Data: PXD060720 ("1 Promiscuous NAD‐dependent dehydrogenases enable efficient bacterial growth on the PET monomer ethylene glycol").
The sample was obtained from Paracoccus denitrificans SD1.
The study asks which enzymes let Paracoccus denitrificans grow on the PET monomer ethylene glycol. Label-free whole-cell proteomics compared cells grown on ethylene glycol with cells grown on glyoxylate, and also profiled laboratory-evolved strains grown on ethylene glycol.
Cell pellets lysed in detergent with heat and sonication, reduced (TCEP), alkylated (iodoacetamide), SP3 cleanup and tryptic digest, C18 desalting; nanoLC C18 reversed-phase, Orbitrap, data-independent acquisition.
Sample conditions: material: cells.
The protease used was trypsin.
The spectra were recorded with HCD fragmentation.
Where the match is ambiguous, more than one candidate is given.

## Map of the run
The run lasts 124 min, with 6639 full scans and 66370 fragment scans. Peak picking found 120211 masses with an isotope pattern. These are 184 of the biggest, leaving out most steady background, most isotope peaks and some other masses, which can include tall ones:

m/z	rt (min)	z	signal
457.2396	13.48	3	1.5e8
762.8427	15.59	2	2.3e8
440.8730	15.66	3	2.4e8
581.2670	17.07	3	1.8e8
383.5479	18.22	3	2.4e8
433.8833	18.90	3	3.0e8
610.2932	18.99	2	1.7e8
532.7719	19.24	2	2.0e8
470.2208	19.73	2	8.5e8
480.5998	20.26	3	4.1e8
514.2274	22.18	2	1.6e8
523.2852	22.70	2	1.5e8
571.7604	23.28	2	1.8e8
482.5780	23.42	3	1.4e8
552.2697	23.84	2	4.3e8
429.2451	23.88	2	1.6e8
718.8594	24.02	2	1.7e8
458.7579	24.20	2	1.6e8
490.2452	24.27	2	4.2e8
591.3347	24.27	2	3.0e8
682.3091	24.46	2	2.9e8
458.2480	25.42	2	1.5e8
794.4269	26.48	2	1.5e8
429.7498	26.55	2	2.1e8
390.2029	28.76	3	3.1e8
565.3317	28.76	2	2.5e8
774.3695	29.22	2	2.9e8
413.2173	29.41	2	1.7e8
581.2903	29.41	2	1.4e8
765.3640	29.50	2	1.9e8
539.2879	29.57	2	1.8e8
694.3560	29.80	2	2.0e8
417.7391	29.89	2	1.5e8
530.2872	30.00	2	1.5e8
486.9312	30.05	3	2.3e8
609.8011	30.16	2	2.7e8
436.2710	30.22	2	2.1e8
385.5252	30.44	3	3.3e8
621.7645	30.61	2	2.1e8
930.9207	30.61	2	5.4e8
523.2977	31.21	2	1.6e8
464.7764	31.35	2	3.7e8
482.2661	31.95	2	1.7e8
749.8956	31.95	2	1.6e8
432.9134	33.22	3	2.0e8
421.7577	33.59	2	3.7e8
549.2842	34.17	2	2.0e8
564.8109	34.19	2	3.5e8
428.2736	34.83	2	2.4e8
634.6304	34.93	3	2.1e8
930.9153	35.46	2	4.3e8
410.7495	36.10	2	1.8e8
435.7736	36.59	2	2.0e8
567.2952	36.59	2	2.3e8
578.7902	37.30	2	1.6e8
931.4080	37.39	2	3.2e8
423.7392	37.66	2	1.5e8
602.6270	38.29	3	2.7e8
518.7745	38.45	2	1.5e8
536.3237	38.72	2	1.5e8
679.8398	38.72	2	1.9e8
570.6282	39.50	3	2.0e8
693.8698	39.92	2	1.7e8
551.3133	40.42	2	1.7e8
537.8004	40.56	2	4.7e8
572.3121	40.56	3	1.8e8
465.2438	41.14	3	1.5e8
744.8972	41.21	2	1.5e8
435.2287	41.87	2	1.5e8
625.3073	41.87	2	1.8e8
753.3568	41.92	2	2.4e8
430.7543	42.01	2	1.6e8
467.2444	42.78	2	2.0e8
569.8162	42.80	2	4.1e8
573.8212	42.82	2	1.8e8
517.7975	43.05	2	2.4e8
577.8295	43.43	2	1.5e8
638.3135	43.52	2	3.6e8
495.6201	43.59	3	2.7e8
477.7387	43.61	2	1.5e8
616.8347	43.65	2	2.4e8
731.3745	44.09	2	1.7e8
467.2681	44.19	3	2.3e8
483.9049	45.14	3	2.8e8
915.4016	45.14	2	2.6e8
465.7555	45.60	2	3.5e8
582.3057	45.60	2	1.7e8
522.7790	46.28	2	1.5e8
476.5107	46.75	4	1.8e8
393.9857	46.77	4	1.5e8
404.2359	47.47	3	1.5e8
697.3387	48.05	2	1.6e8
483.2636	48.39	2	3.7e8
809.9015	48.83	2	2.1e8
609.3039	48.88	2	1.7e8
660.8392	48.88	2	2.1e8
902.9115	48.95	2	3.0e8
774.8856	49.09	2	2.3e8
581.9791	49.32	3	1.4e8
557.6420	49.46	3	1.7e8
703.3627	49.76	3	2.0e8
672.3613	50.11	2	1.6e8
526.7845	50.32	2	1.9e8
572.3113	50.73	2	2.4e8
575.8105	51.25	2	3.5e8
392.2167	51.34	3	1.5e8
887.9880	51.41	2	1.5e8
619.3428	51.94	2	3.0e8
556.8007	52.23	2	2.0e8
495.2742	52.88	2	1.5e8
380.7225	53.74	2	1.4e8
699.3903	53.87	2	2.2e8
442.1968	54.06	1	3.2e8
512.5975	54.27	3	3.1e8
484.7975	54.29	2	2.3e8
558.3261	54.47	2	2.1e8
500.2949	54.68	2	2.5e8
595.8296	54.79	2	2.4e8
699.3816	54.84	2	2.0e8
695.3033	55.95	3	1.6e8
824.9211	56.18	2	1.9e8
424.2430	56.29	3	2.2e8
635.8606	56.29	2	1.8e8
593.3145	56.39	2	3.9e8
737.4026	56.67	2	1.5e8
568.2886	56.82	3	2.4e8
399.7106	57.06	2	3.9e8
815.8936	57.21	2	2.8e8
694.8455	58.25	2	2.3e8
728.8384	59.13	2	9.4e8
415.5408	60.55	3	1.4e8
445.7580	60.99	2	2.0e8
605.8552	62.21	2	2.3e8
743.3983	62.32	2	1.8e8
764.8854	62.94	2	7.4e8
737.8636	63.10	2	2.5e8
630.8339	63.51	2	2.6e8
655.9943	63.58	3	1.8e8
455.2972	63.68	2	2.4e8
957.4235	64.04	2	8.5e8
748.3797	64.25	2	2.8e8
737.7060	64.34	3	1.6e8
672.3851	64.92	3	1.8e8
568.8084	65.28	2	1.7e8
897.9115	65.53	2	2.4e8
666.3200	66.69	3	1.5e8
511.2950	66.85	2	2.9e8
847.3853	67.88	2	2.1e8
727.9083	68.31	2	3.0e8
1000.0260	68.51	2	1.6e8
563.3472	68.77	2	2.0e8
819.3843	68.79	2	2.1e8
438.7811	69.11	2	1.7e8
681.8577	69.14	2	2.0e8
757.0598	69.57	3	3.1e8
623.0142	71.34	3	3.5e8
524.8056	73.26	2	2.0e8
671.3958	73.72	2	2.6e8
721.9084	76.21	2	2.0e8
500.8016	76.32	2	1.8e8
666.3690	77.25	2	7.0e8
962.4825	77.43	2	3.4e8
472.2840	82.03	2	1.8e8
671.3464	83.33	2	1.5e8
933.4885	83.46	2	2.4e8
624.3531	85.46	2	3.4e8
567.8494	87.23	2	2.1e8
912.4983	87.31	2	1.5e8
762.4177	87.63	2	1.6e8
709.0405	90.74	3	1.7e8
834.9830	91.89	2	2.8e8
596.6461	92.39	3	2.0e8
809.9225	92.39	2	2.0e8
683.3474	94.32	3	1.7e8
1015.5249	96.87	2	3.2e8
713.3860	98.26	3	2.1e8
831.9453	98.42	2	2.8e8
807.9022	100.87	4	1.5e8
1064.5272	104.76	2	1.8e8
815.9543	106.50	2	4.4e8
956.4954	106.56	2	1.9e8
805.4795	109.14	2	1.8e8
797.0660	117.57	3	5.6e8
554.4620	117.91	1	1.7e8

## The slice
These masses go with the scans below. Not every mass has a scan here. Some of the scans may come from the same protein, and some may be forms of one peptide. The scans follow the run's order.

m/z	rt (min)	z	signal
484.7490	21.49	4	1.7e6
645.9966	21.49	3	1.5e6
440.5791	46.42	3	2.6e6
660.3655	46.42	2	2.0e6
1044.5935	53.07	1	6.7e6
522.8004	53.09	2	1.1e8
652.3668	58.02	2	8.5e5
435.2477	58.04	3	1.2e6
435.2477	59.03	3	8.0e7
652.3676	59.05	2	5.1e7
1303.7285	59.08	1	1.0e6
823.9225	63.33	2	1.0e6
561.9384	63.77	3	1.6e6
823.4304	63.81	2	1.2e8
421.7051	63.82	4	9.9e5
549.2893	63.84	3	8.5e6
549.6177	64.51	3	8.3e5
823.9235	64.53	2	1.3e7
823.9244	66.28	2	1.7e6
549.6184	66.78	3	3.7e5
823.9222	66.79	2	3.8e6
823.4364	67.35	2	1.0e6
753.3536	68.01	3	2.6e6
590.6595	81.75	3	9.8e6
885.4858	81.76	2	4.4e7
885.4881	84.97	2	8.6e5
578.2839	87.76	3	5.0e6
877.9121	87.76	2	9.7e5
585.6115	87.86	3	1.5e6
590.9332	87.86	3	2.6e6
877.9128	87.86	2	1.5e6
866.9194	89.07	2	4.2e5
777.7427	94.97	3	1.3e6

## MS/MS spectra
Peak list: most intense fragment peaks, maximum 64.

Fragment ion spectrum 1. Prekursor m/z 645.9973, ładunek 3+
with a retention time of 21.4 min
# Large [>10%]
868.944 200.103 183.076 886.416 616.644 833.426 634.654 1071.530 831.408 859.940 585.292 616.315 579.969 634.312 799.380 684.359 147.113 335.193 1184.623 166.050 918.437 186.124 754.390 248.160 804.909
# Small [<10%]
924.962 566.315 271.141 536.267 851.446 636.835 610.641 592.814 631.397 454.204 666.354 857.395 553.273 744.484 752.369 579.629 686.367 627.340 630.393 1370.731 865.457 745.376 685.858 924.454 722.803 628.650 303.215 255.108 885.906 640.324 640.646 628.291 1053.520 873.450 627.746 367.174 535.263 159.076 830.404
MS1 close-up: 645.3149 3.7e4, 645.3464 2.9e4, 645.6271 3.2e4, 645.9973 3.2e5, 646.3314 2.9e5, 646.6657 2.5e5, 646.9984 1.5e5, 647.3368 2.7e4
Peak annotations: y1+ = 147.113, y2+ = 248.160, y3+ = 335.193, y5+ = 585.292, y6+ = 684.359, y7+ = 799.380, y8+ = 886.416, y10+ = 1071.530, y10++ = 536.267, y11+ = 1184.623, y11++ = 592.814, y13+ = 1370.731, y13++ = 685.858, y14++ = 754.390, y15++ = 804.909, y16++ = 833.426, y17++ = 868.944, y17+++ = 579.629, b2+ = 200.103, b3+ = 271.141, b8+ = 752.369, b9+ = 865.457, y6-H2O+ = 666.354, y10-H2O+ = 1053.520, y14-H2O++ = 745.376, y17-H2O++ = 859.940, y18-NH3++ = 924.454, b2-NH3+ = 183.076, parent-NH3+++ = 640.324, GT internal = 159.076, GK internal = 186.124, AGTH internal = 367.174
Potential peptides: {"AQAGTHSVLGKSDVSYSTK": "99%"}
From: Large ribosomal subunit protein uL4 (rplD, A1B028)

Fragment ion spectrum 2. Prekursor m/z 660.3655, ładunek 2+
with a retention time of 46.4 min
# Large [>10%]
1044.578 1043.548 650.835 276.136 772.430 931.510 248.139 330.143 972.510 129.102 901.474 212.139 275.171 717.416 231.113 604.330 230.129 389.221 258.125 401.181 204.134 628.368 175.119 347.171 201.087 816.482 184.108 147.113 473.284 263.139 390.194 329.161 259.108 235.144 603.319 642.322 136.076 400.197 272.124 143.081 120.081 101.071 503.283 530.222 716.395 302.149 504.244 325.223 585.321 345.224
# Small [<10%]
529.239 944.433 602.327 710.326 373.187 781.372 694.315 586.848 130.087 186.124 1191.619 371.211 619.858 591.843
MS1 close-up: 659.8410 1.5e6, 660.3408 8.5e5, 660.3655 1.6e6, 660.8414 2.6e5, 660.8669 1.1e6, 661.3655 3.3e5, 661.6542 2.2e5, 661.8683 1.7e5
Peak annotations: y1+ = 147.113, y2+ = 204.134, y3+ = 275.171, y4+ = 390.194, y5+ = 503.283, y6+ = 604.330, y7+ = 717.416, y8+ = 816.482, y9+ = 931.510, y11++ = 586.848, b2+ = 276.136, b3+ = 389.221, b4+ = 504.244, b5+ = 603.319, b6+ = 716.395, y1-H2O+ = 129.102, y1-NH3+ = 130.087, y2-H2O+ = 186.124, b2-CH4SO+ = 212.139, b2-H2O+ = 258.125, b2-NH3+ = 259.108, b3-CH4SO+ = 325.223, b3-H2O+ = 371.211, a2+ = 248.139, parent-CH4SO++ = 628.368
Potential peptides: {"M(+15.99)KLDVITLDAGK": "99%"}
From: Large ribosomal subunit protein uL4 (rplD, A1B028)
Further peaks fit a co-eluting peptide: QFAAELGEQGIR, charge 2, m/z 659.84; its peaks: y1+ = 175.119, y3+ = 345.224, b3+ = 347.171, y4+ = 473.284, y5+ = 602.327, y7+ = 772.430, y8+ = 901.474, y9+ = 972.510, y10+ = 1043.548

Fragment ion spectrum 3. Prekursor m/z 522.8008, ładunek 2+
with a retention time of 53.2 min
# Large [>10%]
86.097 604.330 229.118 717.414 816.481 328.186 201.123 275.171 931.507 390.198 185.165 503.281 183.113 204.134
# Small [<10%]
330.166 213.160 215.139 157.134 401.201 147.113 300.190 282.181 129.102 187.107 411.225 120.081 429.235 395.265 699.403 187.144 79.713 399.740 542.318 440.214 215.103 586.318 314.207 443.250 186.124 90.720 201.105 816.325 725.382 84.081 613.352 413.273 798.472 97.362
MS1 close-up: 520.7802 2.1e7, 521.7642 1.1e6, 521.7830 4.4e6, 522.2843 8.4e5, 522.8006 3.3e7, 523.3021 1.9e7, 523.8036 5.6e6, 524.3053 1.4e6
Relative to scan 2, the neutral mass is about 275.13 Da lighter. The peaks in common include scan 2's y2+, y3+, y4+, y5+, y6+, y7+, y8+ and y9+. Moved by the same mass: scan 2's b4+ to 229.118 (b2+ here), b5+ to 328.186 (b3+ here).
Peak annotations: y1+ = 147.113, y2+ = 204.134, y3+ = 275.171, y4+ = 390.198, y5+ = 503.281, y6+ = 604.330, y7+ = 717.414, y8+ = 816.481, y9+ = 931.507, b2+ = 229.118, b3+ = 328.186, b5+ = 542.318, y1-H2O+ = 129.102, y2-H2O+ = 186.124, y2-NH3+ = 187.107, y6-H2O+ = 586.318, y7-H2O+ = 699.403, y8-H2O+ = 798.472, y8-H2O++ = 399.740, a2+ = 201.123, a3+ = 300.190, VI-CO internal = 185.165, IT-CO internal = 187.144, VI internal = 213.160, DV internal = 215.103, IT internal = 215.139, VIT internal = 314.207, TLD internal = 330.166, TLDA internal = 401.201, DVIT internal = 429.235, ITLD internal = 443.250, K-NH3 immonium = 84.081, L/I immonium = 86.097
Potential peptides: {"LDVITLDAGK": "99%"}
From: Large ribosomal subunit protein uL4 (rplD, A1B028)

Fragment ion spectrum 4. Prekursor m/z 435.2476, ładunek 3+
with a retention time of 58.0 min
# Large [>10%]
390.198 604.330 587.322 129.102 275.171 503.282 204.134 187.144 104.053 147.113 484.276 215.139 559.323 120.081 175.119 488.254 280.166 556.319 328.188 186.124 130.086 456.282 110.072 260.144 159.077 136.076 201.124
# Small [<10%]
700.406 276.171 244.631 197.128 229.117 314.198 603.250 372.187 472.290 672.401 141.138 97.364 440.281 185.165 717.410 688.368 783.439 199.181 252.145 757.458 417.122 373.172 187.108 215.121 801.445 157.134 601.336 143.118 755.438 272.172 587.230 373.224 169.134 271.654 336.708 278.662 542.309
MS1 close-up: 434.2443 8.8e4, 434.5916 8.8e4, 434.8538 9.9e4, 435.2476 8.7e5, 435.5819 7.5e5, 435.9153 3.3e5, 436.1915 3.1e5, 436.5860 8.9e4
Relative to scan 2, this peptide measures about 16.00 Da lighter. The peaks in common include scan 2's y1+, y2+, y3+, y4+, y5+, y6+ and y7+. Shifted by that mass: scan 2's b2+ to 260.144, b3+ to 373.224, b4+ to 488.254, b5+ to 587.322, b6+ to 700.406.
Peak annotations: y1+ = 147.113, y2+ = 204.134, y3+ = 275.171, y4+ = 390.198, y5+ = 503.282, y5++ = 252.145, y6+ = 604.330, y7+ = 717.410, b2+ = 260.144, b3+ = 373.224, b4+ = 488.254, b4++ = 244.631, b5+ = 587.322, b6+ = 700.406, y1-H2O+ = 129.102, y1-NH3+ = 130.086, y2-H2O+ = 186.124, y2-NH3+ = 187.108, y4-H2O+ = 372.187, y4-NH3+ = 373.172, b7-H2O+ = 783.439, a5+ = 559.323, IT-CO internal = 187.144, IT-H2O internal = 197.128, LD-CO internal = 201.124, IT internal = 215.139, LD internal = 229.117, LDV internal = 328.188, KLDV internal = 456.282, M immonium = 104.053
Potential peptides: {"MKLDVITLDAGK": "99%"}
From: Large ribosomal subunit protein uL4 (rplD, A1B028)

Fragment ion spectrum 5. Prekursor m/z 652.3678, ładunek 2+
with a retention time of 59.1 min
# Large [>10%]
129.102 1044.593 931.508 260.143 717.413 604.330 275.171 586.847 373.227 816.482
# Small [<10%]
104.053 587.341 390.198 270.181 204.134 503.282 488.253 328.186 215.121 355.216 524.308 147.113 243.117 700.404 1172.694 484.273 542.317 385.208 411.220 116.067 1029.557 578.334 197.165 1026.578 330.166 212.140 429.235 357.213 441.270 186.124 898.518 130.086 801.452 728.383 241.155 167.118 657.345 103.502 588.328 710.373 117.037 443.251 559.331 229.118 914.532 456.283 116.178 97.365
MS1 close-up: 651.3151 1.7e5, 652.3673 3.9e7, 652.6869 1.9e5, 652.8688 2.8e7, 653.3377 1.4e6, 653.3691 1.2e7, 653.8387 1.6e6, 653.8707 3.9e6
Same neutral mass as scan 4, at another charge. The peaks in common include scan 4's b6+, y1+, y2+, y3+, y4+, y5+, y6+ and y7+.
Peak annotations: y1+ = 147.113, y2+ = 204.134, y3+ = 275.171, y4+ = 390.198, y5+ = 503.282, y6+ = 604.330, y7+ = 717.413, y8+ = 816.482, y9+ = 931.508, y10+ = 1044.593, y11+ = 1172.694, y11++ = 586.847, b2+ = 260.143, b3+ = 373.227, b4+ = 488.253, b6+ = 700.404, b7+ = 801.452, b8+ = 914.532, b9+ = 1029.557, y1-H2O+ = 129.102, y1-NH3+ = 130.086, y2-H2O+ = 186.124, y10-H2O+ = 1026.578, y11-NH3++ = 578.334, b2-NH3+ = 243.117, b3-H2O+ = 355.216, LD internal = 229.118, LDV internal = 328.186, TLD internal = 330.166, KLD internal = 357.213, DVIT internal = 429.235, LDVI internal = 441.270, ITLD internal = 443.251, KLDV internal = 456.283, M immonium = 104.053
Potential peptides: {"MKLDVITLDAGK": "99%"}
From: Large ribosomal subunit protein uL4 (rplD, A1B028)

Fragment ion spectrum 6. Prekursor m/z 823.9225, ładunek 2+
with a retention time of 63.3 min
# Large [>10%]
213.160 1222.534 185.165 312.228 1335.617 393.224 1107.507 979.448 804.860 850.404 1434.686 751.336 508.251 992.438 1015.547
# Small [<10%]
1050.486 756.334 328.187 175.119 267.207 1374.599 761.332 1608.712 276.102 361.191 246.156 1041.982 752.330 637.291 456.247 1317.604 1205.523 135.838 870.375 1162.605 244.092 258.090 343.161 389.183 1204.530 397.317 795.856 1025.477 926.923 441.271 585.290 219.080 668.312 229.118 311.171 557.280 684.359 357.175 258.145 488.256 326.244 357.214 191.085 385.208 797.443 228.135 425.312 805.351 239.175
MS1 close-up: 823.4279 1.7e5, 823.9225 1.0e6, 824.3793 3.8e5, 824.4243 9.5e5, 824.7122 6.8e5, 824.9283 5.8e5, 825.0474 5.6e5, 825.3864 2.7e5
Peak annotations: y1+ = 175.119, y2+ = 246.156, y3+ = 393.224, y4+ = 508.251, y5+ = 637.291, y6+ = 751.336, y7+ = 850.404, y8+ = 979.448, y9+ = 1050.486, y10+ = 1107.507, y11+ = 1222.534, y12+ = 1335.617, y12++ = 668.312, y13+ = 1434.686, b2+ = 213.160, b3+ = 312.228, b4+ = 425.312, b8+ = 797.443, y11-H2O+ = 1204.530, y12-H2O+ = 1317.604, a2+ = 185.165, a4+ = 397.317, ID internal = 229.118, NE internal = 244.092, LVI internal = 326.244, VID internal = 328.187, EVN internal = 343.161, IDGA internal = 357.175, VIDG internal = 385.208, LVID internal = 441.271, y11-H2O+ iso1 = 1205.523
Potential peptides: {"VLVIDGAEVNEN(+0.98)FAR": "99%"}
From: Large ribosomal subunit protein uL4 (rplD, A1B028)

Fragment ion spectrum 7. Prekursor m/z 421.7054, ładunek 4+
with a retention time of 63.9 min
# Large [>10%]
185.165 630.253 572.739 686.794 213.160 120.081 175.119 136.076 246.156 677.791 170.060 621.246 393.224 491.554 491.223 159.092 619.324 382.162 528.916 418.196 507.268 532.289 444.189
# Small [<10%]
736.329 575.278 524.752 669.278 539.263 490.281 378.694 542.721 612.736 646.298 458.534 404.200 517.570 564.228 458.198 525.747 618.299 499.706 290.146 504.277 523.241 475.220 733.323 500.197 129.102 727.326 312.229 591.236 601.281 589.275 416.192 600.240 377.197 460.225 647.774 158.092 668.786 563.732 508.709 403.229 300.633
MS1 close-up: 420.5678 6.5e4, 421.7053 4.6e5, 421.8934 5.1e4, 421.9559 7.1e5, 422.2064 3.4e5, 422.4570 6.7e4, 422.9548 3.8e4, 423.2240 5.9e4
Compared with scan 6, this peptide measures about 36.96 Da heavier. The peaks in common include scan 6's b2+, b3+, y1+, y2+ and y3+. Shifted by that mass, divided by the ion's charge: scan 6's y12++ to 686.794.
Peak annotations: y1+ = 175.119, y2+ = 246.156, y3+ = 393.224, y4+ = 507.268, y8++ = 508.709, y10++ = 572.739, y11++ = 630.253, y12++ = 686.794, y13++ = 736.329, b2+ = 213.160, b3+ = 312.229, y1-NH3+ = 158.092, y5-H2O+ = 618.299, y6-NH3+ = 733.323, y8-H2O++ = 499.706, y8-NH3++ = 500.197, y10-H2O++ = 563.732, y10-NH3++ = 564.228, y11-H2O++ = 621.246, y12-H2O++ = 677.791, y13-H2O++ = 727.326, a2+ = 185.165, F immonium = 120.081
Potential peptides: {"VLVIDGAEVNENFAR plus a calcium ion in place of two protons (+37.947 Da), site not determined": "90%"}
From: Large ribosomal subunit protein uL4 (rplD, A1B028)

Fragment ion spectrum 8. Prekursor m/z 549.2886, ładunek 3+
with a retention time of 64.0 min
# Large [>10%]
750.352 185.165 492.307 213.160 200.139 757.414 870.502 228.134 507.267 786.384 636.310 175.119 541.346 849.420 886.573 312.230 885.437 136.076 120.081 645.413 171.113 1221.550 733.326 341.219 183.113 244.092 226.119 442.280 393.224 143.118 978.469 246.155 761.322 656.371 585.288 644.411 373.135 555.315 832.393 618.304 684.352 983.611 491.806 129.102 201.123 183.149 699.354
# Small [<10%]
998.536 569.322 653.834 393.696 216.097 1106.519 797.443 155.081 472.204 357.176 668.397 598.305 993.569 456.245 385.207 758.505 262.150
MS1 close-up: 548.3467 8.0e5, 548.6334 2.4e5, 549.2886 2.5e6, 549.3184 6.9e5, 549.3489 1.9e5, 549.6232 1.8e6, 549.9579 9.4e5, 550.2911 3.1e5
Against scan 6, this peptide measures about 0.99 Da lighter. Recurring here: scan 6's b2+, b3+, b8+, y1+, y2+ and y3+. Moved by the same mass: that scan's y4+ to 507.267, y5+ to 636.310, y6+ to 750.352, y7+ to 849.420, y8+ to 978.469.
Peak annotations: y1+ = 175.119, y2+ = 246.155, y3+ = 393.224, y4+ = 507.267, y5+ = 636.310, y6+ = 750.352, y7+ = 849.420, y8+ = 978.469, y10+ = 1106.519, y11+ = 1221.550, b2+ = 213.160, b3+ = 312.230, b7+ = 668.397, b8+ = 797.443, y5-H2O+ = 618.304, y6-NH3+ = 733.326, y7-NH3+ = 832.393, a2+ = 185.165, NE-CO internal = 216.097, NE internal = 244.092, IDGA internal = 357.176, DGAE internal = 373.135, VIDG internal = 385.207, EVNE internal = 472.204, F immonium = 120.081
Potential peptides: {"VLVIDGAEVNENFAR": "99%"}
From: Large ribosomal subunit protein uL4 (rplD, A1B028)
Further peaks fit a co-eluting peptide: LGLGGTFLVSTGAHTGR, charge 3, m/z 548.63; its peaks: b2+ = 171.113, b4+ = 341.219, y6+ = 598.305, y7+ = 699.354, y8+ = 786.384, y10+ = 998.536

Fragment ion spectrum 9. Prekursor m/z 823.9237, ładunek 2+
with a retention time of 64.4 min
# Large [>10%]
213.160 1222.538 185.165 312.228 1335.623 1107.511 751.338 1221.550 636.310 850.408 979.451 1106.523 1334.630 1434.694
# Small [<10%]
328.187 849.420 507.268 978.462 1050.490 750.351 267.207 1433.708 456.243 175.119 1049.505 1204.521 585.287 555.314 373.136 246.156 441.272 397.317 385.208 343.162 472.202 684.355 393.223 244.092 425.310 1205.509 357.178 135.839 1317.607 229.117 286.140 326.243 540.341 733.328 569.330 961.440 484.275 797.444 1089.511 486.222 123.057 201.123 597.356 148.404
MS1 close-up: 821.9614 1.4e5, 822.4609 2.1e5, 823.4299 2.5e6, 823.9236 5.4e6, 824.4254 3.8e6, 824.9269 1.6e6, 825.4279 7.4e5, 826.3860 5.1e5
Same precursor as scan 6. A modification may sit on another residue here, which would move the fragments between the two sites. The peaks in common include that scan's y6+, y7+, y8+, y9+, y10+, y11+, y12+ and y13+.
Peak annotations: y1+ = 175.119, y2+ = 246.156, y3+ = 393.223, y4+ = 507.268, y5+ = 636.310, y6+ = 751.338, y7+ = 850.408, y8+ = 979.451, y9+ = 1050.490, y10+ = 1107.511, y11+ = 1222.538, y12+ = 1335.623, y13+ = 1434.694, b2+ = 213.160, b3+ = 312.228, b4+ = 425.310, b5+ = 540.341, b6+ = 597.356, b8+ = 797.444, y6-H2O+ = 733.328, y8-H2O+ = 961.440, y10-H2O+ = 1089.511, y11-H2O+ = 1204.521, y11-NH3+ = 1205.509, y12-H2O+ = 1317.607, a2+ = 185.165, a4+ = 397.317, ID-CO internal = 201.123, ID internal = 229.117, EN internal = 244.092, IDG internal = 286.140, LVI internal = 326.243, VID internal = 328.187, IDGA internal = 357.178, DGAE internal = 373.136, VIDG internal = 385.208, LVID internal = 441.272
Potential peptides: {"VLVIDGAEVN(+0.98)ENFAR": "98%"}
From: Large ribosomal subunit protein uL4 (rplD, A1B028)

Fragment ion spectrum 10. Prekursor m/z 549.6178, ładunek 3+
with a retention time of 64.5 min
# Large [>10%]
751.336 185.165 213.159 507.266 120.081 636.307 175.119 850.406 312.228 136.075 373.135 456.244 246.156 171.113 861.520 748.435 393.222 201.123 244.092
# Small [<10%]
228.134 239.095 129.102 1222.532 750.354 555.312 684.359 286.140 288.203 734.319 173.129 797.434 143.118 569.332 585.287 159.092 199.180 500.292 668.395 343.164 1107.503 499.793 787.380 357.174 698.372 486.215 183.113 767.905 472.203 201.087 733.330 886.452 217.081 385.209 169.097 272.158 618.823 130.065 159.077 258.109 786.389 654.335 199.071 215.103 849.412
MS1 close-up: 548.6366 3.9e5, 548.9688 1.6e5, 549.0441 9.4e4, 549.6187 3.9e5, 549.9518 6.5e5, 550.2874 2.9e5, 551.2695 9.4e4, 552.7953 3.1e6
The same neutral mass as scan 6, in a different charge state. A modification may sit on another residue here, which would move the fragments between the two sites. Recurring here: scan 6's b8+, y1+, y2+, y3+, y6+, y7+, y10+ and y11+.
Peak annotations: y1+ = 175.119, y2+ = 246.156, y3+ = 393.222, y4+ = 507.266, y5+ = 636.307, y6+ = 751.336, y7+ = 850.406, y10+ = 1107.503, y11+ = 1222.532, b2+ = 213.159, b3+ = 312.228, b7+ = 668.395, b8+ = 797.434, y6-H2O+ = 733.330, a2+ = 185.165, AE internal = 201.087, VN(+0.98) internal = 215.103, EN internal = 244.092, GAE internal = 258.109, IDG internal = 286.140, IDGA internal = 357.174, DGAE internal = 373.135, VIDG internal = 385.209, F immonium = 120.081
Potential peptides: {"VLVIDGAEVN(+0.98)ENFAR": "99%"}
From: Large ribosomal subunit protein uL4 (rplD, A1B028)

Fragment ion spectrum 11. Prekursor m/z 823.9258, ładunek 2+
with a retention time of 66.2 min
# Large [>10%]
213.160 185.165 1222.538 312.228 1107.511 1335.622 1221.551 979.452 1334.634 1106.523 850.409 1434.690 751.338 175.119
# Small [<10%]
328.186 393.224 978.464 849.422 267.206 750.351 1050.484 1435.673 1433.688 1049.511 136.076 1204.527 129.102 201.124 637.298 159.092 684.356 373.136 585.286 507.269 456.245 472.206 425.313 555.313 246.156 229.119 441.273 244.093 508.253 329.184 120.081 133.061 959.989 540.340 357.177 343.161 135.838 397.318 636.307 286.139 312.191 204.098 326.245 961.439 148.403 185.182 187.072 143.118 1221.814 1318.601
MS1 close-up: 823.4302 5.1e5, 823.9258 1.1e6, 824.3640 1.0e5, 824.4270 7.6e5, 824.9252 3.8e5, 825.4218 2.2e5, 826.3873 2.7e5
Same precursor as scan 9, but 2 min later. A modification may sit on another residue here, which would move the fragments between the two sites. Shared peaks include that scan's y6+, y7+, y8+, y9+, y10+, y11+, y12+ and y13+.
Peak annotations: y1+ = 175.119, y2+ = 246.156, y3+ = 393.224, y4+ = 508.253, y5+ = 637.298, y6+ = 751.338, y7+ = 850.409, y8+ = 979.452, y9+ = 1050.484, y10+ = 1107.511, y11+ = 1222.538, y12+ = 1335.622, y13+ = 1434.690, b2+ = 213.160, b3+ = 312.228, b4+ = 425.313, b5+ = 540.340, y8-H2O+ = 961.439, y11-H2O+ = 1204.527, y12-NH3+ = 1318.601, a2+ = 185.165, a4+ = 397.318, ID-CO internal = 201.124, ID internal = 229.119, NE internal = 244.093, IDG internal = 286.139, LVI internal = 326.245, VID internal = 328.186, EVN internal = 343.161, IDGA internal = 357.177, DGAE internal = 373.136, LVID internal = 441.273, EVNE internal = 472.206, F immonium = 120.081
Potential peptides: {"VLVIDGAEVNEN(+0.98)FAR": "60%", "VLVIDGAEVN(+0.98)ENFAR": "35%"}
The doubt is over which residue is modified.
From: Large ribosomal subunit protein uL4 (rplD, A1B028)

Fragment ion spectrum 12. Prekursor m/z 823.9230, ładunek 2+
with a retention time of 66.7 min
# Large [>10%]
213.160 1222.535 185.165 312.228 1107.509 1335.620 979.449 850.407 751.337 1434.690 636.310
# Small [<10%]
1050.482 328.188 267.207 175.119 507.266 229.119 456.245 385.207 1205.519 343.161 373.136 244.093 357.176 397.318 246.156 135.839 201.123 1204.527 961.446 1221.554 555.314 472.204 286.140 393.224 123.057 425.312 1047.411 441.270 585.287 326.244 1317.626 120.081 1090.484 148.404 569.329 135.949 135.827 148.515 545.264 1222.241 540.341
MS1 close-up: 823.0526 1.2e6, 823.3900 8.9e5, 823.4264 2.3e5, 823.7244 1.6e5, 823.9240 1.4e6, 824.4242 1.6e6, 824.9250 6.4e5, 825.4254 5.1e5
Same neutral mass as scan 10, in a different charge state, but 2 min later. Shared peaks include that scan's y2+, y3+, y4+, y5+, y6+, y7+, y10+ and y11+.
Peak annotations: y1+ = 175.119, y2+ = 246.156, y3+ = 393.224, y4+ = 507.266, y5+ = 636.310, y6+ = 751.337, y7+ = 850.407, y8+ = 979.449, y9+ = 1050.482, y10+ = 1107.509, y11+ = 1222.535, y12+ = 1335.620, y13+ = 1434.690, b2+ = 213.160, b3+ = 312.228, b4+ = 425.312, b5+ = 540.341, y8-H2O+ = 961.446, y10-NH3+ = 1090.484, y11-H2O+ = 1204.527, a2+ = 185.165, a4+ = 397.318, ID-CO internal = 201.123, ID internal = 229.119, EN internal = 244.093, IDG internal = 286.140, LVI internal = 326.244, VID internal = 328.188, IDGA internal = 357.176, DGAE internal = 373.136, VIDG internal = 385.207, LVID internal = 441.270, F immonium = 120.081
Potential peptides: {"VLVIDGAEVN(+0.98)ENFAR": "99%"}
From: Large ribosomal subunit protein uL4 (rplD, A1B028)

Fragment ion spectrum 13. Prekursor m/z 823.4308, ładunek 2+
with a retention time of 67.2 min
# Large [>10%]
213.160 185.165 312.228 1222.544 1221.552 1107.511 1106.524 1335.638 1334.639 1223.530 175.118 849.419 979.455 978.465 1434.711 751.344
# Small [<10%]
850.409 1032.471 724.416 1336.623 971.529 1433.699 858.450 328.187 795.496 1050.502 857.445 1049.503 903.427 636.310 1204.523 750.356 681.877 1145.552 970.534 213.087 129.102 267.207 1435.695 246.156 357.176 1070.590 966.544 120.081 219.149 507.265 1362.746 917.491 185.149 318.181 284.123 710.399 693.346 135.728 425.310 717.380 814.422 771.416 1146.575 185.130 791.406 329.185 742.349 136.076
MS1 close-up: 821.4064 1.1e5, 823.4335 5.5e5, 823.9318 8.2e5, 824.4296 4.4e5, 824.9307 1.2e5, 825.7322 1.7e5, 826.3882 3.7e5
Same neutral mass as scan 8, at another charge, but 3 min later. Recurring here: that scan's y2+, y4+, y5+, y6+, y7+, y8+, y10+ and y11+.
Peak annotations: y1+ = 175.118, y2+ = 246.156, y4+ = 507.265, y5+ = 636.310, y6+ = 750.356, y7+ = 849.419, y8+ = 978.465, y9+ = 1049.503, y10+ = 1106.524, y11+ = 1221.552, y12+ = 1334.639, y13+ = 1433.699, b2+ = 213.160, b3+ = 312.228, b4+ = 425.310, y9-NH3+ = 1032.471, y11-NH3+ = 1204.523, a2+ = 185.165, parent-H2O++ = 814.422, VID internal = 328.187, IDGA internal = 357.176, F immonium = 120.081, y9+ iso1 = 1050.502, y12+ iso1 = 1335.638, y13+ iso1 = 1434.711
Potential peptides: {"VLVIDGAEVNENFAR": "99%"}
From: Large ribosomal subunit protein uL4 (rplD, A1B028)

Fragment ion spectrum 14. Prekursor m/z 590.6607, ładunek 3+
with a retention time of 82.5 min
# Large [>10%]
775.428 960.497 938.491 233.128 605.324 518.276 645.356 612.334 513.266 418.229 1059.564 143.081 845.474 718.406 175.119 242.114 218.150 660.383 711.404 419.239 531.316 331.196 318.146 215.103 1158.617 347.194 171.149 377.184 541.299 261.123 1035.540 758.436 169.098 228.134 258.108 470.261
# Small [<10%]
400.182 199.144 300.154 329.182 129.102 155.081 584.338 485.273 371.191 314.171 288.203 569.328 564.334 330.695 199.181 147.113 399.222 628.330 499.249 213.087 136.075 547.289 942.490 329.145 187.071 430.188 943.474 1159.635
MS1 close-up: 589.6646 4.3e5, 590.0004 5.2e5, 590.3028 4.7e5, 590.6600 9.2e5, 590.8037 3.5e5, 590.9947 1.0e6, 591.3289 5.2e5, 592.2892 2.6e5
Peak annotations: y1+ = 147.113, y2+ = 218.150, y3+ = 347.194, y4+ = 418.229, y5+ = 531.316, y6+ = 645.356, y7+ = 758.436, y8+ = 845.474, y9+ = 960.497, y10+ = 1059.564, b2+ = 143.081, b5+ = 400.182, b6+ = 513.266, b7+ = 612.334, b8+ = 711.404, y1-H2O+ = 129.102, y3-H2O+ = 329.182, y6-NH3+ = 628.330, y9-H2O+ = 942.490, y9-NH3+ = 943.474, a6+ = 485.273, a7+ = 584.338, AGE internal = 258.108, GEL internal = 300.154, VVD internal = 314.171, AAGE internal = 329.145, AGEL internal = 371.191, GELV internal = 399.222
Potential peptides: {"AAAGELVVVDSLNIAEAK": "99%"}
From: Large ribosomal subunit protein uL4 (rplD, A1B028)

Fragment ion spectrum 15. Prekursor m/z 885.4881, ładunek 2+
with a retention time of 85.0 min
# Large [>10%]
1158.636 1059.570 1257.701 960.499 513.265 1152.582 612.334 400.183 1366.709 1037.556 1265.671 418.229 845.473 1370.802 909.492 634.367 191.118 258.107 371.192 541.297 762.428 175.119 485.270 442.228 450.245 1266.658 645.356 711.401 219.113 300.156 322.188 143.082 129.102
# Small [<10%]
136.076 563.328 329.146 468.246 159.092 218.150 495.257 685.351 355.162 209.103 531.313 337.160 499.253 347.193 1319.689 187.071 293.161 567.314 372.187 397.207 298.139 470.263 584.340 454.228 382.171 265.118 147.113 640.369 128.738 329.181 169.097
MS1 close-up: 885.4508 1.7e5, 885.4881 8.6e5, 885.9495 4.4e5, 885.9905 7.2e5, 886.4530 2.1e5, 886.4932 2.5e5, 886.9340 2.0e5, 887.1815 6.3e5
The same neutral mass as scan 14, at another charge, but 2 min later. Recurring here: that scan's y2+, y3+, y4+, y5+, y6+, y8+, y9+ and y10+.
Peak annotations: y1+ = 147.113, y2+ = 218.150, y3+ = 347.193, y4+ = 418.229, y5+ = 531.313, y6+ = 645.356, y8+ = 845.473, y9+ = 960.499, y10+ = 1059.570, y11+ = 1158.636, y12+ = 1257.701, b2+ = 143.082, b5+ = 400.183, b6+ = 513.265, b7+ = 612.334, b8+ = 711.401, y1-H2O+ = 129.102, y3-H2O+ = 329.181, b5-H2O+ = 382.171, b6-H2O+ = 495.257, a5+ = 372.187, a6+ = 485.270, a7+ = 584.340, GE internal = 187.071, AGE internal = 258.107, GEL internal = 300.156, AAGE internal = 329.146, AGEL internal = 371.192
Potential peptides: {"AAAGELVVVDSLNIAEAK": "99%"}
From: Large ribosomal subunit protein uL4 (rplD, A1B028)
Further peaks fit a co-eluting peptide: AFGQTLDQFQALQFR, charge 2, m/z 885.45; its peaks: y1+ = 175.119, b2+ = 219.113, y2+ = 322.188, y3+ = 450.245, y4+ = 563.328, y5+ = 634.367, y6+ = 762.428, y7+ = 909.492, y8+ = 1037.556, y9+ = 1152.582, y10+ = 1265.671, y11+ = 1366.709

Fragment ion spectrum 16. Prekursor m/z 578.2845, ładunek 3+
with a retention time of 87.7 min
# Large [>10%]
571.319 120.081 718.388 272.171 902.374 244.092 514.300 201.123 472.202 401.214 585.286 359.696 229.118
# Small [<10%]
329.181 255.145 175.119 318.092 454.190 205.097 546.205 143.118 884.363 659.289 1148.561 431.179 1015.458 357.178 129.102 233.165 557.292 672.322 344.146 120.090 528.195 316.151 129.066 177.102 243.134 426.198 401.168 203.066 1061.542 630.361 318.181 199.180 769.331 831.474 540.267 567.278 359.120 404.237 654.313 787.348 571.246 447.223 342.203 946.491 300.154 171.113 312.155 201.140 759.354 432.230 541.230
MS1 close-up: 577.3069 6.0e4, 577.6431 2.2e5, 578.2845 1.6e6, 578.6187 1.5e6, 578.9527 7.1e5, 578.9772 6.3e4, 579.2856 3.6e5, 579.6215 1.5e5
Peak annotations: y1+ = 175.119, y2+ = 272.171, y3+ = 401.214, y4+ = 514.300, y5+ = 571.319, y6+ = 718.388, y6++ = 359.696, y7+ = 831.474, y8+ = 946.491, y10+ = 1148.561, b2+ = 129.066, b3+ = 244.092, b4+ = 357.178, b5+ = 472.202, b6+ = 585.286, b7+ = 672.322, b8+ = 787.348, b9+ = 902.374, b10+ = 1015.458, y2-NH3+ = 255.145, b5-H2O+ = 454.190, b6-H2O+ = 567.278, b7-H2O+ = 654.313, b8-H2O+ = 769.331, b9-H2O+ = 884.363, a4+ = 329.181, a6+ = 557.292, a8+ = 759.354, GL-CO internal = 143.118, GL internal = 171.113, FG-CO internal = 177.102, LS internal = 201.123, SD internal = 203.066, FG internal = 205.097, DI internal = 229.118, LE internal = 243.134, GLE internal = 300.154, DLS internal = 316.151, SDD internal = 318.092, IFG internal = 318.181, IDL internal = 342.203, DID internal = 344.146, GDID internal = 401.168, DLSD internal = 431.179, FGLE internal = 447.223, F immonium = 120.081
Potential peptides: {"AGDIDLSDDIFGLEPR": "99%"}
From: Large ribosomal subunit protein uL4 (rplD, A1B028)

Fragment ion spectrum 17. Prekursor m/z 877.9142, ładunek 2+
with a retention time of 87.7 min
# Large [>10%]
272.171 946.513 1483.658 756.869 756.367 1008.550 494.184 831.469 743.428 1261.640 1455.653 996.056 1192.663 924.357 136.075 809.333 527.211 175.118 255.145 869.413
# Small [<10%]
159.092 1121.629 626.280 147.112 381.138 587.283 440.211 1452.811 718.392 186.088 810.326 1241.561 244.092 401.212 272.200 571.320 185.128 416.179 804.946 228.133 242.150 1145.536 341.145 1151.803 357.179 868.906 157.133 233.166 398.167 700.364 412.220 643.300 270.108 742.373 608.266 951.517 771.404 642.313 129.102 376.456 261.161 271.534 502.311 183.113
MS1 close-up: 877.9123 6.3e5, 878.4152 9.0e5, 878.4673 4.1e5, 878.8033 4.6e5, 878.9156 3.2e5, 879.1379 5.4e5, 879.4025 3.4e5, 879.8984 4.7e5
Compared with scan 16, this peptide measures about 21.98 Da heavier. Shared peaks include scan 16's b4+, y1+, y2+, y3+, y5+, y6+, y7+ and y8+. Shifted by that mass: scan 16's b5+ to 494.184, b8+ to 809.333, b9+ to 924.357.
Peak annotations: y1+ = 175.118, y2+ = 272.171, y3+ = 401.212, y5+ = 571.320, y6+ = 718.392, y7+ = 831.469, y8+ = 946.513, y11+ = 1261.640, y13++ = 756.367, b3+ = 244.092, b4+ = 357.179, b5+ = 494.184, b8+ = 809.333, b9+ = 924.357, b14+ = 1483.658, y2-NH3+ = 255.145, a14+ = 1455.653, parent-H2O++ = 868.906, parent-NH3++ = 869.413, IF-CO internal = 233.166, IF internal = 261.161, y13++ iso1 = 756.869
Potential peptides: {"AGDIDLSDDIFGLEPR plus a sodium ion in place of a proton (+21.982 Da), site not determined": "90%"}
From: Large ribosomal subunit protein uL4 (rplD, A1B028)

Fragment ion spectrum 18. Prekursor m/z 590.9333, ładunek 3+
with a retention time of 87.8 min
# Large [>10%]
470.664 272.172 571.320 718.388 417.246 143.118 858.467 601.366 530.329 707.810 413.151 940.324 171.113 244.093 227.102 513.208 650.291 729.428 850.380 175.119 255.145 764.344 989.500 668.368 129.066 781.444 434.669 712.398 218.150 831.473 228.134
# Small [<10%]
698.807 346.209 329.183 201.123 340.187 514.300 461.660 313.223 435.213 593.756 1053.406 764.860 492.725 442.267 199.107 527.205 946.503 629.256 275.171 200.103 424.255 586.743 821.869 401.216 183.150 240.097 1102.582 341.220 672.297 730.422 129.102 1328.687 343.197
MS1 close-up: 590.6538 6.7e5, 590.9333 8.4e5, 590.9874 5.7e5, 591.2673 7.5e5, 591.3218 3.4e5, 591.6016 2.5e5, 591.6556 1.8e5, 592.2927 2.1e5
Compared with scan 16, this peptide measures about 37.95 Da heavier. The peaks in common include that scan's y1+, y2+, y3+, y4+, y5+, y6+, y7+ and y8+. Shifted by that mass: that scan's b9+ to 940.324, b10+ to 1053.406.
Peak annotations: y1+ = 175.119, y2+ = 272.172, y3+ = 401.216, y4+ = 514.300, y5+ = 571.320, y6+ = 718.388, y7+ = 831.473, y8+ = 946.503, y10++ = 593.756, y11++ = 650.291, y12++ = 707.810, y14++ = 821.869, y15++ = 850.380, b2+ = 129.066, b3+ = 244.093, b9+ = 940.324, b10+ = 1053.406, y2-NH3+ = 255.145, y12-H2O++ = 698.807, GL-CO internal = 143.118, GL internal = 171.113, EP-CO internal = 199.107, LS internal = 201.123, EP internal = 227.102, LEP internal = 340.187
Potential peptides: {"AGDIDLSDDIFGLEPR, carrying a calcium ion in place of two protons (+37.947 Da) at an undetermined site": "90%"}
From: Large ribosomal subunit protein uL4 (rplD, A1B028)

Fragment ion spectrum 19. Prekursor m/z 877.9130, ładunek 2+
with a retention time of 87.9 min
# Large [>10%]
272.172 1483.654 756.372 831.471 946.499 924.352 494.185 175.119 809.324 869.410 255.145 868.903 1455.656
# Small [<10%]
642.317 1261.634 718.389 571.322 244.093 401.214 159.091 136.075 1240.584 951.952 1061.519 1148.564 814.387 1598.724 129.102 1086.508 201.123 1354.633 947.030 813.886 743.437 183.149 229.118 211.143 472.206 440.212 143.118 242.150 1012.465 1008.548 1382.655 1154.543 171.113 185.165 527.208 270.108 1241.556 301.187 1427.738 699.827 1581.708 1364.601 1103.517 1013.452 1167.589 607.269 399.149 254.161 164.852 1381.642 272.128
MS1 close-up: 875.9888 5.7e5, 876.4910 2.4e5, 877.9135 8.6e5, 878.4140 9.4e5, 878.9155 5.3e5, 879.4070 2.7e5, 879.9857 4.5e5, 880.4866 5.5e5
Same precursor as scan 17 and at about the same time. The peaks in common include scan 17's y2+, y3+, y5+, y6+, y7+, y8+, y11+ and y13++.
Peak annotations: y1+ = 175.119, y2+ = 272.172, y3+ = 401.214, y5+ = 571.322, y6+ = 718.389, y7+ = 831.471, y8+ = 946.499, y9+ = 1061.519, y10+ = 1148.564, y11+ = 1261.634, y12++ = 699.827, y13++ = 756.372, y14++ = 813.886, b3+ = 244.093, b5+ = 494.185, b6+ = 607.269, b8+ = 809.324, b9+ = 924.352, b14+ = 1483.654, y2-H2O+ = 254.161, y2-NH3+ = 255.145, a14+ = 1455.656, parent-H2O++ = 868.903, GL-CO internal = 143.118, GL internal = 171.113, LS internal = 201.123, DI internal = 229.118, y14++ iso1 = 814.387, parent-H2O++ iso1 = 869.410
Potential peptides: {"AGDIDLSDDIFGLEPR with a sodium ion in place of a proton (+21.982 Da); the site is not settled": "90%"}
From: Large ribosomal subunit protein uL4 (rplD, A1B028)

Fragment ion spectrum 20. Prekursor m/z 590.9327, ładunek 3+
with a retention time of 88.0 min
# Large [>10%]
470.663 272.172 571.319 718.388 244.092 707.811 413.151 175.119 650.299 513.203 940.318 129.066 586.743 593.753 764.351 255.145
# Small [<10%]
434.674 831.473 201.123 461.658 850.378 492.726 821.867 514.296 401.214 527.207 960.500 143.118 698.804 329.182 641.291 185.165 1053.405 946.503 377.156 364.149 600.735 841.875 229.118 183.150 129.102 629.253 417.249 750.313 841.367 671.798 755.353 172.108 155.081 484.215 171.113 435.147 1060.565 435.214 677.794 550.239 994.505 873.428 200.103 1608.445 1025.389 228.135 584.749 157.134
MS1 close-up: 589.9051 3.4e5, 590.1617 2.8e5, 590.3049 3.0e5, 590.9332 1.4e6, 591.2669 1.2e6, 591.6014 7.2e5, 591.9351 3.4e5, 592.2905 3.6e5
The same precursor as scan 18 and at about the same time. Recurring here: that scan's y6+, y7+, y8+, y10++, y11++, y12++, y14++ and y15++.
Peak annotations: y1+ = 175.119, y2+ = 272.172, y3+ = 401.214, y4+ = 514.296, y5+ = 571.319, y6+ = 718.388, y7+ = 831.473, y8+ = 946.503, y9++ = 550.239, y10++ = 593.753, y11++ = 650.299, y12++ = 707.811, y13++ = 764.351, y14++ = 821.867, y15++ = 850.378, b2+ = 129.066, b3+ = 244.092, b9+ = 940.318, b10+ = 1053.405, y2-NH3+ = 255.145, y10-H2O++ = 584.749, y11-H2O++ = 641.291, y12-H2O++ = 698.804, y13-H2O++ = 755.353, y15-H2O++ = 841.367, GL-CO internal = 143.118, GL internal = 171.113, LS internal = 201.123, DI internal = 229.118, y15-H2O++ iso1 = 841.875
Potential peptides: {"AGDIDLSDDIFGLEPR and a calcium ion in place of two protons (+37.947 Da), position not fixed by the fragments": "90%"}
From: Large ribosomal subunit protein uL4 (rplD, A1B028)

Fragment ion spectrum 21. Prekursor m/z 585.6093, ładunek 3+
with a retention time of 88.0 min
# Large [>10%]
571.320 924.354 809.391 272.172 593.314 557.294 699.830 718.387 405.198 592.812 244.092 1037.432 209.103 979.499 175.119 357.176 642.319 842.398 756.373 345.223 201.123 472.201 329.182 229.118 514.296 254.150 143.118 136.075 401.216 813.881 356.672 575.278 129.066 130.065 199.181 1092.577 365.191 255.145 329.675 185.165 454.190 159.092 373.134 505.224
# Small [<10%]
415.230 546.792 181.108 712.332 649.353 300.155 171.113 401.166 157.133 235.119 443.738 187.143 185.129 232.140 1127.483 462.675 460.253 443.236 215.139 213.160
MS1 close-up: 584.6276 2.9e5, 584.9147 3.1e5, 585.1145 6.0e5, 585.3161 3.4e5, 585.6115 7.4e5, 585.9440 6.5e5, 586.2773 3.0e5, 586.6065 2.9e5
Same neutral mass as scan 19, in a different charge state and at about the same time. A modification may sit on another residue here, which would move the fragments between the two sites. The peaks in common include scan 19's y1+, y2+, y3+, y5+, y6+, y12++, y13++ and y14++.
Peak annotations: y1+ = 175.119, y2+ = 272.172, y3+ = 401.216, y4+ = 514.296, y5+ = 571.320, y6+ = 718.387, y11++ = 642.319, y12++ = 699.830, y13++ = 756.373, y14++ = 813.881, y15++ = 842.398, b2+ = 129.066, b3+ = 244.092, b4+ = 357.176, b5+ = 472.201, b9+ = 924.354, b10+ = 1037.432, y2-NH3+ = 255.145, b5-H2O+ = 454.190, a4+ = 329.182, GL-CO internal = 143.118, GL internal = 171.113, LS internal = 201.123, DI internal = 229.118, GLE internal = 300.155, GDID internal = 401.166
Potential peptides: {"AGDIDLSDDIFGLEPR plus a sodium ion in place of a proton (+21.982 Da), site not determined": "90%"}
From: Large ribosomal subunit protein uL4 (rplD, A1B028)

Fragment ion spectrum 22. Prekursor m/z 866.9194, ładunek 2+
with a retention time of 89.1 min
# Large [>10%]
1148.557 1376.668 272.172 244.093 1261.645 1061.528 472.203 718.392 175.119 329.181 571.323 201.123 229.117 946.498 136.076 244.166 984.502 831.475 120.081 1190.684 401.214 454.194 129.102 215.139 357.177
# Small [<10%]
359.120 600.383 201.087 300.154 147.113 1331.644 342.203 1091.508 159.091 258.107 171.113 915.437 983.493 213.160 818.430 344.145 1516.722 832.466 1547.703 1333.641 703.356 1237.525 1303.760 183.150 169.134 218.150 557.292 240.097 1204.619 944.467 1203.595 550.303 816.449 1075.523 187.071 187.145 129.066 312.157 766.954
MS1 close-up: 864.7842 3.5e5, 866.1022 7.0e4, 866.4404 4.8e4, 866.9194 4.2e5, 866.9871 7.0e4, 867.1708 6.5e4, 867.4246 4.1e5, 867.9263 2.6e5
The same neutral mass as scan 16, in a different charge state. The peaks in common include scan 16's y1+, y2+, y3+, y5+, y6+, y7+, y8+ and y10+.
Peak annotations: y1+ = 175.119, y2+ = 272.172, y3+ = 401.214, y5+ = 571.323, y6+ = 718.392, y7+ = 831.475, y8+ = 946.498, y9+ = 1061.528, y10+ = 1148.557, y11+ = 1261.645, y12+ = 1376.668, b2+ = 129.066, b3+ = 244.093, b4+ = 357.177, b5+ = 472.203, b5-H2O+ = 454.194, a4+ = 329.181, GL internal = 171.113, LS internal = 201.123, DI internal = 229.117, GLE internal = 300.154, IDL internal = 342.203, DID internal = 344.145, F immonium = 120.081
Potential peptides: {"AGDIDLSDDIFGLEPR": "99%"}
From: Large ribosomal subunit protein uL4 (rplD, A1B028)

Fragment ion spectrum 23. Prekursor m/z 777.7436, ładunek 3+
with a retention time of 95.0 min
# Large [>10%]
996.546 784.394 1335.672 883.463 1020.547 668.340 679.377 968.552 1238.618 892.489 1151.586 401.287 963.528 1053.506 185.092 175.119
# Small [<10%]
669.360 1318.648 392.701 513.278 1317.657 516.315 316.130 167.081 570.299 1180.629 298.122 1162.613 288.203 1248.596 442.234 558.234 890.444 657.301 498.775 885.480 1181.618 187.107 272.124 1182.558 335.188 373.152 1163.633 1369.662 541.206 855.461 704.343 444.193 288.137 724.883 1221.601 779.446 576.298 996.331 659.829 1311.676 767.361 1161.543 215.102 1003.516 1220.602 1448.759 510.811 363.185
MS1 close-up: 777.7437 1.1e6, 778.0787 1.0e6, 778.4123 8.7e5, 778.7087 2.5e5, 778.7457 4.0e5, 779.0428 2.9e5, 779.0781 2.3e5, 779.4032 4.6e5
Peak annotations: y1+ = 175.119, y2+ = 288.203, y3+ = 401.287, y4+ = 516.315, y5+ = 679.377, y7+ = 892.489, y8+ = 963.528, y9+ = 1020.547, y10+ = 1151.586, y10++ = 576.298, y11+ = 1238.618, y12+ = 1335.672, y12++ = 668.340, y13+ = 1448.759, y13++ = 724.883, b4+ = 513.278, b5+ = 570.299, b6++ = 335.188, b7+ = 784.394, b7++ = 392.701, b8+ = 883.463, b8++ = 442.234, b9+ = 996.546, b9++ = 498.775, b11+ = 1180.629, b12+ = 1311.676, y9-NH3+ = 1003.516, y11-H2O+ = 1220.602, y11-NH3+ = 1221.601, y12-H2O+ = 1317.657, y12-NH3+ = 1318.648, y12-NH3++ = 659.829, b7-NH3+ = 767.361, b11-H2O+ = 1162.613, a9+ = 968.552, PS-H2O internal = 167.081, PS internal = 185.092, VD-CO internal = 187.107, VD internal = 215.102, GVD internal = 272.124, PSM-H2O internal = 298.122, PSM internal = 316.130, PSMG internal = 373.152, PSMGA internal = 444.193, PSMGAN internal = 558.234
Potential peptides: {"RNLEGVDVLPSMGANVYDILR": "99%"}
From: Large ribosomal subunit protein uL4 (rplD, A1B028)

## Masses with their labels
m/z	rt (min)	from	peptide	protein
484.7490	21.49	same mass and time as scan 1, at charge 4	AQAGTHSVLGKSDVSYSTK	rplD
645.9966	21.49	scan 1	AQAGTHSVLGKSDVSYSTK	rplD
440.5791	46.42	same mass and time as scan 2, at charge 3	M(+15.99)KLDVITLDAGK	rplD
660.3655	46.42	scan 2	M(+15.99)KLDVITLDAGK	rplD
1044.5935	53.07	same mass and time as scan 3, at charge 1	LDVITLDAGK	rplD
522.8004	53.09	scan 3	LDVITLDAGK	rplD
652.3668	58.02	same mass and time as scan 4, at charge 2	MKLDVITLDAGK	rplD
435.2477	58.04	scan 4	MKLDVITLDAGK	rplD
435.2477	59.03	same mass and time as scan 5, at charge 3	MKLDVITLDAGK	rplD
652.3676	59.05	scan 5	MKLDVITLDAGK	rplD
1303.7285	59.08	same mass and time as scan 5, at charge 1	MKLDVITLDAGK	rplD
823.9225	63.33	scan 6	VLVIDGAEVNEN(+0.98)FAR	rplD
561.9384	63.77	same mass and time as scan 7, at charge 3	VLVIDGAEVNENFAR, carrying a calcium ion in place of two protons (+37.947 Da) at an undetermined site	rplD
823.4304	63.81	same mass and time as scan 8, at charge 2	VLVIDGAEVNENFAR	rplD
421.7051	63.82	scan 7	VLVIDGAEVNENFAR with a calcium ion in place of two protons (+37.947 Da); the site is not settled	rplD
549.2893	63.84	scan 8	VLVIDGAEVNENFAR	rplD
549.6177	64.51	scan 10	VLVIDGAEVN(+0.98)ENFAR	rplD
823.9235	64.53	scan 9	VLVIDGAEVN(+0.98)ENFAR	rplD
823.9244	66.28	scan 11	VLVIDGAEVNEN(+0.98)FAR (site uncertain)	rplD
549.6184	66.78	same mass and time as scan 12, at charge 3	VLVIDGAEVN(+0.98)ENFAR	rplD
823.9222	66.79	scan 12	VLVIDGAEVN(+0.98)ENFAR	rplD
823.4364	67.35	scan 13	VLVIDGAEVNENFAR	rplD
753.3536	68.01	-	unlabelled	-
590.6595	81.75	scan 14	AAAGELVVVDSLNIAEAK	rplD
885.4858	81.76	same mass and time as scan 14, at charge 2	AAAGELVVVDSLNIAEAK	rplD
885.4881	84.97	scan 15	AAAGELVVVDSLNIAEAK	rplD
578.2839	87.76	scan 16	AGDIDLSDDIFGLEPR	rplD
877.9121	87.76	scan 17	AGDIDLSDDIFGLEPR plus a sodium ion in place of a proton (+21.982 Da), site not determined	rplD
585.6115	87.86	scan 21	AGDIDLSDDIFGLEPR, carrying a sodium ion in place of a proton (+21.982 Da) at an undetermined site	rplD
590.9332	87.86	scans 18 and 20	AGDIDLSDDIFGLEPR with a calcium ion in place of two protons (+37.947 Da); the site is not settled	rplD
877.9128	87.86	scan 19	AGDIDLSDDIFGLEPR and a sodium ion in place of a proton (+21.982 Da), position not fixed by the fragments	rplD
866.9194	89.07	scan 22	AGDIDLSDDIFGLEPR	rplD
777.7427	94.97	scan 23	RNLEGVDVLPSMGANVYDILR	rplD

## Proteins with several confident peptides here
- Scans 1, 2, 3, 4, 5, 6, 7, 8, 9, 10, 11, 12, 13, 14, 15, 16, 17, 18, 19, 20, 21, 22 and 23: 7 peptides of Large ribosomal subunit protein uL4 (rplD, A1B028). These scans cover residues 1-28, 43-61, 117-134, 150-164 and 167-187 of its 206 residues.